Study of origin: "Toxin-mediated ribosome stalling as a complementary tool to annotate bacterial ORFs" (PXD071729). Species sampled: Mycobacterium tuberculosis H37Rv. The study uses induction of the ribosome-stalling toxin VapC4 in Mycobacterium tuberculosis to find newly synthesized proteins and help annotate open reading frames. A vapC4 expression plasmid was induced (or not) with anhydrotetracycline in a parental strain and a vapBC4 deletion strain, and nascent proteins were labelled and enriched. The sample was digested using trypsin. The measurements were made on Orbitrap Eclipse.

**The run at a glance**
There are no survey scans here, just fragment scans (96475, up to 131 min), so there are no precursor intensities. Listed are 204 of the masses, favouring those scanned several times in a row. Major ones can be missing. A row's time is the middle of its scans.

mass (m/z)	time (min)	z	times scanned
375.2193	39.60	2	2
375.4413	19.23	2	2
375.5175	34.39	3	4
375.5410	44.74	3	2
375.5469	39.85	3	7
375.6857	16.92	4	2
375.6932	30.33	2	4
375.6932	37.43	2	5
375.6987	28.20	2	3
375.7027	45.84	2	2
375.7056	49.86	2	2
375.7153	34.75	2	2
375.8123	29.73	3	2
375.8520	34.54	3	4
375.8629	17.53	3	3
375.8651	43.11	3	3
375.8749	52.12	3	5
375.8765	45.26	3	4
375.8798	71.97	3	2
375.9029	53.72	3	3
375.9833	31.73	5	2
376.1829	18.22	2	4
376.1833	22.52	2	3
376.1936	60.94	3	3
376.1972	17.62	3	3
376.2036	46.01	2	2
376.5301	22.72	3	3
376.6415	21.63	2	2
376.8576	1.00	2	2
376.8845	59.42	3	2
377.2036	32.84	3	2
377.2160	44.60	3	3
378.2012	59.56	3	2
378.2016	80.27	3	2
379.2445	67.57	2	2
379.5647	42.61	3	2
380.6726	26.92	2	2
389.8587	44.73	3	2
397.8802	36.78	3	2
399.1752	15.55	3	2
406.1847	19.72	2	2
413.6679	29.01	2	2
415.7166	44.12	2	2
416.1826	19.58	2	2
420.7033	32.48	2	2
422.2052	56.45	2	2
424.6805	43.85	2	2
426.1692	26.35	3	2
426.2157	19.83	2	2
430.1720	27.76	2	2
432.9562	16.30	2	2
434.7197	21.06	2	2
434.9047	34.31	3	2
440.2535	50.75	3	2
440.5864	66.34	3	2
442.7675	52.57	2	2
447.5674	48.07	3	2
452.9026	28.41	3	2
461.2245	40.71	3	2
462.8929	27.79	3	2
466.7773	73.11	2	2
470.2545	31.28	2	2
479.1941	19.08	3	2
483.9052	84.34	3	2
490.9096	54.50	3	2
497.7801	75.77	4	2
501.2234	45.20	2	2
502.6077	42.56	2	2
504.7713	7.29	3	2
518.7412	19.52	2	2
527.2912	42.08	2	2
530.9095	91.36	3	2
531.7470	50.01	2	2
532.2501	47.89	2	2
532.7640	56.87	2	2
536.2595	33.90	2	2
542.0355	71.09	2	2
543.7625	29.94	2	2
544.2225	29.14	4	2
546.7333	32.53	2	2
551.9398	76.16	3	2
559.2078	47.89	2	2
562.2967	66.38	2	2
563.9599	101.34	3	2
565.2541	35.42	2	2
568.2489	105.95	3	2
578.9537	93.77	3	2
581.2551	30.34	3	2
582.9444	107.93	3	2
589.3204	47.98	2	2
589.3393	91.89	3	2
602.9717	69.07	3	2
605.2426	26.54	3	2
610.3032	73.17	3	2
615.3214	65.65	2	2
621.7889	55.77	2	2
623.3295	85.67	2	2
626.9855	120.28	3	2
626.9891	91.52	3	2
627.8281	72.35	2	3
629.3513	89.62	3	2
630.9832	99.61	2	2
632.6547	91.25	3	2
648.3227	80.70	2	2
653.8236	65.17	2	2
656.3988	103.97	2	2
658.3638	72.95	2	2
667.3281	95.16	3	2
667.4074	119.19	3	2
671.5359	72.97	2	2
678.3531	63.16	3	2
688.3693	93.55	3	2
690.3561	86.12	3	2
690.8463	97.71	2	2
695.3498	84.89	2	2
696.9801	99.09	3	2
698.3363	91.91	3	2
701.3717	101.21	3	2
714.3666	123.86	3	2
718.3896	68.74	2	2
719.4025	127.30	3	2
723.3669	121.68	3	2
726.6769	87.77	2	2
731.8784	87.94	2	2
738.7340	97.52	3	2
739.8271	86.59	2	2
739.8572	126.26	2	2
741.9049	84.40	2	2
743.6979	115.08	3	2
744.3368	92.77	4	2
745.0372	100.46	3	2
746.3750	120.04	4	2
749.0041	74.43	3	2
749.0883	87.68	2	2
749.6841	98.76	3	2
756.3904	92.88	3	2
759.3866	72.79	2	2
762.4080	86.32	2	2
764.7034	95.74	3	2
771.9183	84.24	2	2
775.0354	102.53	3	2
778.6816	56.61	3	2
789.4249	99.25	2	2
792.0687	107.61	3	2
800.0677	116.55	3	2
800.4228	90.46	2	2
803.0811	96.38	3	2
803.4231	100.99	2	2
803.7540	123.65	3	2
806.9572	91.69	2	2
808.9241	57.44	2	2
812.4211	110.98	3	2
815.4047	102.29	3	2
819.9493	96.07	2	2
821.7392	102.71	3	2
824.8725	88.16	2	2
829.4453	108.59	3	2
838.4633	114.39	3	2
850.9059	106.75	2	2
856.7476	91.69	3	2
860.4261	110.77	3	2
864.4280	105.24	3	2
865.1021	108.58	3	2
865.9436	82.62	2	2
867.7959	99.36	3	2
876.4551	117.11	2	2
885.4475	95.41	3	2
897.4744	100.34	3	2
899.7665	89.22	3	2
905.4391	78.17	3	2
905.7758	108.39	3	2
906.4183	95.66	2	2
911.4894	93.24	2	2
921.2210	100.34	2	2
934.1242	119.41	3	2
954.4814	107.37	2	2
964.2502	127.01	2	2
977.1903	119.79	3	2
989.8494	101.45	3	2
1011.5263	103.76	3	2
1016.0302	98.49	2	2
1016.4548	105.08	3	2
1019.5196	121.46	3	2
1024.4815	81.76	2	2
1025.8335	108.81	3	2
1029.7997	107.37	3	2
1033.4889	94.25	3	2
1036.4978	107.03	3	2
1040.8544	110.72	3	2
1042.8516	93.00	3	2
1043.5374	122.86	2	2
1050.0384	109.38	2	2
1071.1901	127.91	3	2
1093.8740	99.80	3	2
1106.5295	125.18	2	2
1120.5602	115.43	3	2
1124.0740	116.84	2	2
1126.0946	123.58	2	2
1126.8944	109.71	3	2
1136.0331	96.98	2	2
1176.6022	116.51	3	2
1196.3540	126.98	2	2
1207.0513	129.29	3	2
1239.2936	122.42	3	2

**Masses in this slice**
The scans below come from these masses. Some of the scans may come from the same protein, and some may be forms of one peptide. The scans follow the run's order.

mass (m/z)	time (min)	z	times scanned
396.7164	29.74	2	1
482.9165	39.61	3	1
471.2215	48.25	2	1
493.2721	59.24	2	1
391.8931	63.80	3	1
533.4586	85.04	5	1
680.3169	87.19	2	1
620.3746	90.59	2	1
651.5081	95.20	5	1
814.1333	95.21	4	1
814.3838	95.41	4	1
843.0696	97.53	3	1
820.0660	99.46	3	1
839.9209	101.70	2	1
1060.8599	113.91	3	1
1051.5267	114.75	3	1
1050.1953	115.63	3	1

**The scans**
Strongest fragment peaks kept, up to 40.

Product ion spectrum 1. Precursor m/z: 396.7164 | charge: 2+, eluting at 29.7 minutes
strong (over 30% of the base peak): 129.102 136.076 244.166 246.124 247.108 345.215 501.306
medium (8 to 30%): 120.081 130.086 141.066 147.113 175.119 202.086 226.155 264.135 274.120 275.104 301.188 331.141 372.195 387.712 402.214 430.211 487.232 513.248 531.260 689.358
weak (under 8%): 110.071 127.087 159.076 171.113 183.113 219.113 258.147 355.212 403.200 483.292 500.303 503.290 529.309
Ranking:
- QYGVTPK 0.99
Source protein: Conserved protein (Rv1156, O06554)
Marked peaks: {"129.102": "y1-H2O", "130.086": "y1-NH3", "136.076": "imm Y", "147.113": "y1", "226.155": "y2-H2O", "244.166": "y2", "258.147": "internal-GVT", "264.135": "a2", "274.120": "b2-H2O", "275.104": "b2-NH3", "331.141": "b3-H2O", "345.215": "y3", "387.712": "parent-H2O++", "430.211": "b4-H2O", "483.292": "y5-H2O", "501.306": "y5", "531.260": "b5-H2O"}

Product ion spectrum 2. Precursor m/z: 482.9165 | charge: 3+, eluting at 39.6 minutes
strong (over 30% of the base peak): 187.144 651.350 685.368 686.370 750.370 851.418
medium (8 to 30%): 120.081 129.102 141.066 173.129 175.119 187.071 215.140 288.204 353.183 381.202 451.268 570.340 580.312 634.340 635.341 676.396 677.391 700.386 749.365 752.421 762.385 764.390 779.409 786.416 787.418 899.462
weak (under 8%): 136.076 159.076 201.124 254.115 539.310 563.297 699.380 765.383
Ranking:
- FSQGKPEAAADAVR 0.60
- another sequence or form 0.40
Source protein: Uncharacterized protein Rv2004c (Rv2004c, P9WLN3), if the peptide is right
Marked peaks: {"120.081": "imm F", "175.119": "y1", "899.462": "y9"}
Probably mixed in: ADQAEYLR (2+, m/z 483.24): b2 187.071, y2 288.204, y3 451.268, y4 580.312, y5 651.350, y6 779.409

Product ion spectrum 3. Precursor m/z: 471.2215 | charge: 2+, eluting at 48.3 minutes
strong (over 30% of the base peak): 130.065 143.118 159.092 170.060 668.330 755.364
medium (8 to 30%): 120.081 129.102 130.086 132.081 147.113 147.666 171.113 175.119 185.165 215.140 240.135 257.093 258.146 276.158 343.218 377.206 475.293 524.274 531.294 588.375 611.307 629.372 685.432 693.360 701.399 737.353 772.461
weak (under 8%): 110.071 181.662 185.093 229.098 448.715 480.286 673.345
Ranking:
- WSGSFTEK 0.99
Source protein: SRPBCC family protein (MT1970, Q7D7S7)
Marked peaks: {"120.081": "imm F", "129.102": "y1-H2O", "130.086": "y1-NH3", "147.113": "y1", "159.092": "imm W", "258.146": "y2-H2O", "276.158": "y2", "377.206": "y3", "524.274": "y4", "611.307": "y5", "668.330": "y6", "737.353": "y7-H2O", "755.364": "y7"}
Probably mixed in: AVSPLTVQK (2+, m/z 471.78): b2 171.113, y4 475.293, y5 588.375, y6 685.432, y7 772.461

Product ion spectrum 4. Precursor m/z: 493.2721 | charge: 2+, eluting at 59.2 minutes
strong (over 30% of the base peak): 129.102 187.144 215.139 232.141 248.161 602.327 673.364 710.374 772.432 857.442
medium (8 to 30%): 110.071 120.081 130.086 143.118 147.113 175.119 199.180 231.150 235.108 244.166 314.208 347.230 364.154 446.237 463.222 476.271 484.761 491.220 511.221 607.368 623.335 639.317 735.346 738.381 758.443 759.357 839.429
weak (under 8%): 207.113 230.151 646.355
Ranking:
- KFSFEVTK 0.99
Source protein: SRPBCC family protein (MT1970, Q7D7S7)
Marked peaks: {"120.081": "imm F", "129.102": "y1-H2O", "130.086": "y1-NH3", "147.113": "y1", "230.151": "y2-H2O", "248.161": "y2", "347.230": "y3", "364.154": "internal-SFE", "463.222": "internal-SFEV", "476.271": "y4", "484.761": "parent-NH3++", "511.221": "internal-FSFE", "623.335": "y5", "639.317": "b5", "710.374": "y6", "738.381": "b6", "839.429": "b7", "857.442": "y7"}
Probably mixed in: TLVAGVVDGR (2+, m/z 493.79): y1 175.119, b2 215.139, y2 232.141, b3 314.208, y4 446.237, y6 602.327, y7 673.364, y8 772.432

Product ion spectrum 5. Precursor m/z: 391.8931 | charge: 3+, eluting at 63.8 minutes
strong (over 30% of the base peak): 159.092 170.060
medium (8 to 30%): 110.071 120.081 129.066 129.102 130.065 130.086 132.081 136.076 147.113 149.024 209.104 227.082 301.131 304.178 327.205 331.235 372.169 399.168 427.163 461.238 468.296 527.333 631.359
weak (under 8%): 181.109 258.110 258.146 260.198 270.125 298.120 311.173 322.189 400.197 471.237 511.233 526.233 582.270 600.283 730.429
Ranking:
- LKGLPGFGEQK 0.60
- another sequence or form 0.40
Source protein: Conserved protein (Rv1156, O06554), if the peptide is right
Marked peaks: {"120.081": "imm F", "129.102": "y1-H2O", "130.086": "y1-NH3", "147.113": "y1", "258.146": "y2-NH3", "461.238": "y4"}
Probably mixed in: WGAEVYHALK (3+, m/z 391.87): y2 260.198, y3 331.235, y4 468.296, y5 631.359, y6 730.429

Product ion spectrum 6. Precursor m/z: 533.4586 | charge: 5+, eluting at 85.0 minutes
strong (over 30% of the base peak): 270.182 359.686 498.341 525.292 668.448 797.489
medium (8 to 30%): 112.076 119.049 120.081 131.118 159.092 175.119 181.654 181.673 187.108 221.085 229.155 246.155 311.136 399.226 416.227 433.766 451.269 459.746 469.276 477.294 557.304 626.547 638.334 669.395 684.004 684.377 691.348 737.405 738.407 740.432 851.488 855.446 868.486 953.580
Ranking: unassigned

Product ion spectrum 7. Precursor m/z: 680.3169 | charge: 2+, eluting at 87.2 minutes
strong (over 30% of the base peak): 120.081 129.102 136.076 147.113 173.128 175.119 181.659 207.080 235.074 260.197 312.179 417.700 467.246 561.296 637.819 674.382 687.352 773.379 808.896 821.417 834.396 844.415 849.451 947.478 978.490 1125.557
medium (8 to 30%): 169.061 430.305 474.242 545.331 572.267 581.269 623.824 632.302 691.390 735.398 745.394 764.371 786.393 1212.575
Ranking:
- M(+15.99)SFRESRMSGR 0.85
- another sequence or form 0.15
Source protein: SRPBCC family protein (MT1970, Q7D7S7)
Marked peaks: {"120.081": "imm F", "175.119": "y1", "207.080": "a2", "235.074": "b2", "978.490": "y8", "1125.557": "y9"}

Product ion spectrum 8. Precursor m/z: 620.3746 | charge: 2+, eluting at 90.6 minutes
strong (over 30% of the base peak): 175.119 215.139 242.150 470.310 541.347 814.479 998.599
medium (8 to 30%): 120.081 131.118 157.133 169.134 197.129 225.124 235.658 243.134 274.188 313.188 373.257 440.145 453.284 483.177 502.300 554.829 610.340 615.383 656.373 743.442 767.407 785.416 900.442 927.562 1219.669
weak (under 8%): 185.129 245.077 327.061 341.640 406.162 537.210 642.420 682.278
Ranking:
- IQALAQIIVDR 0.99
Source protein: Conserved protein (Rv1156, O06554)
Marked peaks: {"175.119": "y1", "225.124": "b2-NH3", "242.150": "b2", "313.188": "b3", "502.300": "y4", "554.829": "y10-H2O++", "615.383": "y5", "743.442": "y6", "814.479": "y7", "927.562": "y8", "998.599": "y9"}

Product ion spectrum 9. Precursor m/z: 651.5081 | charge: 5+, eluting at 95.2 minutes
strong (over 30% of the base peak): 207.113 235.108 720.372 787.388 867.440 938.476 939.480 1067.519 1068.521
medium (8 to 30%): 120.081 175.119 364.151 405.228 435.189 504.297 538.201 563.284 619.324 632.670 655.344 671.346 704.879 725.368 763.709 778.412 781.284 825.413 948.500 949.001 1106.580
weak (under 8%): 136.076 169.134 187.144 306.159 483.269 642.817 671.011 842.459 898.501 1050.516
Ranking:
- MGSFDAGDIADYDPDKFVALC(+57.02)SERPAIHR 0.99
Source protein: Conserved protein (Rv1156, O06554)
Marked peaks: {"120.081": "imm F", "136.076": "imm Y", "175.119": "y1", "483.269": "y8++", "538.201": "b5", "563.284": "y9++", "632.670": "y16+++", "655.344": "y11++", "671.011": "y17+++", "671.346": "y17+++ isotope", "704.879": "y12++", "725.368": "y18+++", "763.709": "y19+++", "778.412": "y13++", "781.284": "b8", "787.388": "y20+++", "842.459": "y14++", "948.500": "y16++", "949.001": "y16++ isotope"}

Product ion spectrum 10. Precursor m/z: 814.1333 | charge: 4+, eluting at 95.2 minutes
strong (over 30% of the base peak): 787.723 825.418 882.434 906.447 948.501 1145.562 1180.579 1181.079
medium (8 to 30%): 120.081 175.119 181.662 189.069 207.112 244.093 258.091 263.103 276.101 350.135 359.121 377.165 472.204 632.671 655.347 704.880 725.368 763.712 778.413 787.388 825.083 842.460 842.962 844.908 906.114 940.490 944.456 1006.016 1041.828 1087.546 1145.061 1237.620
The same neutral mass as scan 9, at another charge and at about the same time. Shared peaks include scan 9's y12++, y13++, y14++, y16++, y16+++, y18+++, y19+++ and y20+++.
Ranking:
- MGSFDAGDIADYDPDKFVALC(+57.02)SERPAIHR 0.99
Source protein: Conserved protein (Rv1156, O06554)
Marked peaks: {"120.081": "imm F", "175.119": "y1", "189.069": "b2", "244.093": "internal-DAG", "258.091": "b3-H2O", "263.103": "internal-FD", "276.101": "b3", "350.135": "internal-SFD", "359.121": "internal-DAGD", "632.671": "y16+++", "655.347": "y11++", "704.880": "y12++", "725.368": "y18+++", "763.712": "y19+++", "778.413": "y13++", "787.388": "y20+++", "787.723": "y20+++ isotope", "825.083": "y21+++", "825.418": "y21+++ isotope", "842.460": "y14++", "842.962": "y14++ isotope", "882.434": "y23+++", "906.114": "y24+++", "906.447": "y24+++ isotope", "944.456": "y25+++", "948.501": "y16++", "1006.016": "y17++", "1087.546": "y18++", "1145.061": "y19++", "1145.562": "y19++ isotope", "1180.579": "y20++", "1181.079": "y20++ isotope"}

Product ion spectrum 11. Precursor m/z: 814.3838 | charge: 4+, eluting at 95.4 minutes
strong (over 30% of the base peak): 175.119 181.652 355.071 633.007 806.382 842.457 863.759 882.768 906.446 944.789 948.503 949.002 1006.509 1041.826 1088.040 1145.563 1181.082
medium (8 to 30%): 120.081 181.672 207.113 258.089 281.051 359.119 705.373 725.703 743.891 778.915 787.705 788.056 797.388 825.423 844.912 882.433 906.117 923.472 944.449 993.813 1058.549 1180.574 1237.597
Ranking:
- MGSFDAGDIADYDPDKFVALC(+57.02)SERPAIHR picked at isotope +1 0.90
Source protein: Conserved protein (Rv1156, O06554)
Marked peaks: {"120.081": "imm F", "175.119": "y1", "258.089": "b3-H2O", "842.457": "y14++", "882.433": "y23+++", "882.768": "y23+++ isotope", "906.117": "y24+++", "906.446": "y24+++ isotope", "944.449": "y25+++", "944.789": "y25+++ isotope", "948.503": "y16++", "949.002": "y16++ isotope", "1180.574": "y20++", "1181.082": "y20++ isotope"}

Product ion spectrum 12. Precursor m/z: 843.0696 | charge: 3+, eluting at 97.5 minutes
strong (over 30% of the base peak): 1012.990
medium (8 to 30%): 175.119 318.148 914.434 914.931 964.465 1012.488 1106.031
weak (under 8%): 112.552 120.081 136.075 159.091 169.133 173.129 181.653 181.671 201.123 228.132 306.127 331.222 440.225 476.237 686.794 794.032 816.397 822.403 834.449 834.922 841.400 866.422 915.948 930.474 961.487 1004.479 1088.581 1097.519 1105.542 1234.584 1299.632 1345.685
Ranking:
- LGM(+15.99)WPVFVQEETVEYEQDRR 0.90
Source protein: SRPBCC family protein (MT1970, Q7D7S7)
Marked peaks: {"120.081": "imm F", "136.075": "imm Y", "159.091": "imm W", "175.119": "y1", "318.148": "b3", "331.222": "y2", "866.422": "y6", "914.434": "y14++", "914.931": "y14++ isotope", "1012.488": "y16++", "1105.542": "y17++"}

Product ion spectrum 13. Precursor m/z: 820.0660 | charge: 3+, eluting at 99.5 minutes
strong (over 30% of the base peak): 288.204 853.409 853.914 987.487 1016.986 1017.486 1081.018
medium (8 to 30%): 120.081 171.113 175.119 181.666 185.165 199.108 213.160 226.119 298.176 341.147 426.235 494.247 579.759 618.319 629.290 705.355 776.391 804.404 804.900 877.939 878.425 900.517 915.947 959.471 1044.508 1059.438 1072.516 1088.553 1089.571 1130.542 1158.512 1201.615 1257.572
Ranking:
- TPVQDYFGEVVLTPNASGGTDLR with a sodium ion in place of a proton (+21.982 Da) (unlocalised) 0.90
Source protein: SRPBCC family protein (MT1970, Q7D7S7)
Marked peaks: {"120.081": "imm F", "171.113": "a2", "175.119": "y1", "185.165": "internal-VL-CO", "199.108": "b2", "213.160": "internal-VL", "288.204": "y2", "298.176": "b3", "426.235": "b4", "494.247": "y10++", "618.319": "y6", "705.355": "y7", "776.391": "y8", "804.404": "y16++", "804.900": "y16++ isotope", "877.939": "y17++", "959.471": "y18++", "987.487": "y10", "1016.986": "y19++", "1017.486": "y19++ isotope", "1059.438": "b9", "1081.018": "y20++", "1130.542": "y21++", "1158.512": "b10", "1201.615": "y12", "1257.572": "b11"}

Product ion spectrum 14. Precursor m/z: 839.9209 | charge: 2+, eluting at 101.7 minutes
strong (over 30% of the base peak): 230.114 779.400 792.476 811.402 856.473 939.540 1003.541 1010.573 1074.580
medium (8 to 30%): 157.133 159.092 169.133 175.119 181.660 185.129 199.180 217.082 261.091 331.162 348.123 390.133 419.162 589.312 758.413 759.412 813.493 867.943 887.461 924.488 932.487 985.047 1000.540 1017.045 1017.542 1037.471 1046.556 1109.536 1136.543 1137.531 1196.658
Ranking:
- TPVQDYFGEVVLTPN 0.65
- another sequence or form 0.35
Source protein: SRPBCC family protein (MT1970, Q7D7S7), if the peptide is right
Marked peaks: {"230.114": "y2", "331.162": "y3", "1037.471": "b9", "1136.543": "b10"}

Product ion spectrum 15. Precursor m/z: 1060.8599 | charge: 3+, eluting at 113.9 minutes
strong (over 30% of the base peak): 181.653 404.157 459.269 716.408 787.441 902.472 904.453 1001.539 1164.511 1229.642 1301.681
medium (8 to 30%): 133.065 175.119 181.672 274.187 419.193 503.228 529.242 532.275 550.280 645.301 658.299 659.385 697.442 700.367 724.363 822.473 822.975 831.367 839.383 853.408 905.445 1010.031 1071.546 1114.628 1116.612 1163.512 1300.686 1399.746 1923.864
Ranking:
- GW(+31.99)QVAAGEFGQPGTYLSVADIVDAGSLGQVR 0.85
- another sequence or form 0.15
Source protein: Conserved protein (Rv1156, O06554)
Marked peaks: {"175.119": "y1", "274.187": "y2", "404.157": "b3", "419.193": "internal-PGTY", "459.269": "y4", "503.228": "b4", "532.275": "internal-PGTYL", "645.301": "b6", "659.385": "y6", "716.408": "y7", "787.441": "y8", "831.367": "b8", "902.472": "y9", "1001.539": "y10", "1114.628": "y11", "1163.512": "b11", "1164.511": "b11 isotope", "1229.642": "y12", "1300.686": "y13", "1399.746": "y14"}

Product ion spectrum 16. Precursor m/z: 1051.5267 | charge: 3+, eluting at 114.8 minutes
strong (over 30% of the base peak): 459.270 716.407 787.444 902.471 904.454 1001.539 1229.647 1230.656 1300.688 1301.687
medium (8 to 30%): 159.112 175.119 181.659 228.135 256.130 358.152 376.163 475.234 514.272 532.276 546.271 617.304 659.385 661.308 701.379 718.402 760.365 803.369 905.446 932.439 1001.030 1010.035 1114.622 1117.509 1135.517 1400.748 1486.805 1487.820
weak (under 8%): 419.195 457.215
Relative to scan 15, this peptide measures about 28.00 Da lighter. The peaks in common include that scan's y6, y7, y8, y9, y10, y11, y12 and y13. Shifted by that mass: scan 15's b3 to 376.163, b4 to 475.234, b6 to 617.304, b8 to 803.369, b11 to 1135.517.
Ranking:
- GW(+3.99)QVAAGEFGQPGTYLSVADIVDAGSLGQVR 0.85
- another sequence or form 0.15
Source protein: Conserved protein (Rv1156, O06554)
Marked peaks: {"175.119": "y1", "228.135": "internal-QV", "256.130": "internal-PGT", "358.152": "b3-H2O", "376.163": "b3", "419.195": "internal-PGTY", "457.215": "b4-H2O", "459.270": "y4", "475.234": "b4", "532.276": "internal-PGTYL", "546.271": "b5", "617.304": "b6", "659.385": "y6", "716.407": "y7", "787.444": "y8", "803.369": "b8", "902.471": "y9", "932.439": "b9-H2O", "1001.030": "y20-NH3++", "1001.539": "y10", "1114.622": "y11", "1117.509": "b11-H2O", "1135.517": "b11", "1229.647": "y12", "1230.656": "y12 isotope", "1300.688": "y13", "1301.687": "y13 isotope", "1486.805": "y15", "1487.820": "y15 isotope"}

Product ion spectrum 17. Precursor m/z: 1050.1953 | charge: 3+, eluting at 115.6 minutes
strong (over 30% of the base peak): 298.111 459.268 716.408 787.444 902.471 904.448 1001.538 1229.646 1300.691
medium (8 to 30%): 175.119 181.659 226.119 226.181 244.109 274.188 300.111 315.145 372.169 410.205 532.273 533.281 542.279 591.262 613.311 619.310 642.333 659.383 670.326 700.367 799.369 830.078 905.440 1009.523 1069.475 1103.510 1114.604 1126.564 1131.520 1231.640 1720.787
Against scan 16, the neutral mass is about 3.99 Da lighter. Shared peaks include scan 16's y4, y6, y7, y8, y9, y10, y12 and y13. Shifted by that mass: scan 16's b3 to 372.169, b5 to 542.279, b6 to 613.311, b8 to 799.369, b11 to 1131.520.
Ranking:
- GWQVAAGEFGQPGTYLSVADIVDAGSLGQVR 0.99
Source protein: Conserved protein (Rv1156, O06554)
Marked peaks: {"175.119": "y1", "226.119": "internal-QP", "244.109": "b2", "274.188": "y2", "315.145": "internal-WQ", "372.169": "b3", "459.268": "y4", "532.273": "internal-PGTYL", "542.279": "b5", "613.311": "b6", "619.310": "internal-PGTYLS", "642.333": "y13-NH3++", "659.383": "y6", "670.326": "b7", "716.408": "y7", "787.444": "y8", "799.369": "b8", "902.471": "y9", "1001.538": "y10", "1009.523": "y20++", "1131.520": "b11", "1229.646": "y12", "1300.691": "y13"}

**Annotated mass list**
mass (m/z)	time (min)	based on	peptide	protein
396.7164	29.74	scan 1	QYGVTPK	Conserved protein (O06554)
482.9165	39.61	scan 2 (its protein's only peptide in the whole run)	FSQGKPEAAADAVR (uncertain)	Rv2004c, if the peptide is right (rests on one peptide)
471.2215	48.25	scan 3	WSGSFTEK	SRPBCC family protein (Q7D7S7)
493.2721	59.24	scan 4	KFSFEVTK	SRPBCC family protein (Q7D7S7)
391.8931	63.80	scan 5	LKGLPGFGEQK (uncertain)	Conserved protein (O06554), if the peptide is right
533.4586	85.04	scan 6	unknown	-
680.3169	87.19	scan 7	M(+15.99)SFRESRMSGR	SRPBCC family protein (Q7D7S7)
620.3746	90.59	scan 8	IQALAQIIVDR	Conserved protein (O06554)
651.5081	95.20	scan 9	MGSFDAGDIADYDPDKFVALC(+57.02)SERPAIHR	Conserved protein (O06554)
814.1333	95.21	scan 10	MGSFDAGDIADYDPDKFVALC(+57.02)SERPAIHR	Conserved protein (O06554)
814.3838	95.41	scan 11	MGSFDAGDIADYDPDKFVALC(+57.02)SERPAIHR picked at isotope +1	Conserved protein (O06554)
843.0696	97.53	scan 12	LGM(+15.99)WPVFVQEETVEYEQDRR	SRPBCC family protein (Q7D7S7)
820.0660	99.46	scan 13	TPVQDYFGEVVLTPNASGGTDLR plus a sodium ion in place of a proton (+21.982 Da), site not determined	SRPBCC family protein (Q7D7S7)
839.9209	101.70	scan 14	TPVQDYFGEVVLTPN (uncertain)	SRPBCC family protein (Q7D7S7), if the peptide is right
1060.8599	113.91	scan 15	GW(+31.99)QVAAGEFGQPGTYLSVADIVDAGSLGQVR	Conserved protein (O06554)
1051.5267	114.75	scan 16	GW(+3.99)QVAAGEFGQPGTYLSVADIVDAGSLGQVR	Conserved protein (O06554)
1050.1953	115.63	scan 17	GWQVAAGEFGQPGTYLSVADIVDAGSLGQVR	Conserved protein (O06554)

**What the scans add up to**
- Scans 1, 8, 9, 10, 11, 15, 16 and 17: 4 peptides of Conserved protein (Rv1156, O06554). These scans cover residues 49-77, 86-96 and 140-177 of its 195 residues. Scan 5 may belong here too.
- Scans 3, 4, 7, 12 and 13: 5 peptides of SRPBCC family protein (MT1970, Q7D7S7). These scans cover residues 1-19, 68-87 and 97-127 of its 161 residues. Scan 14 may belong here too.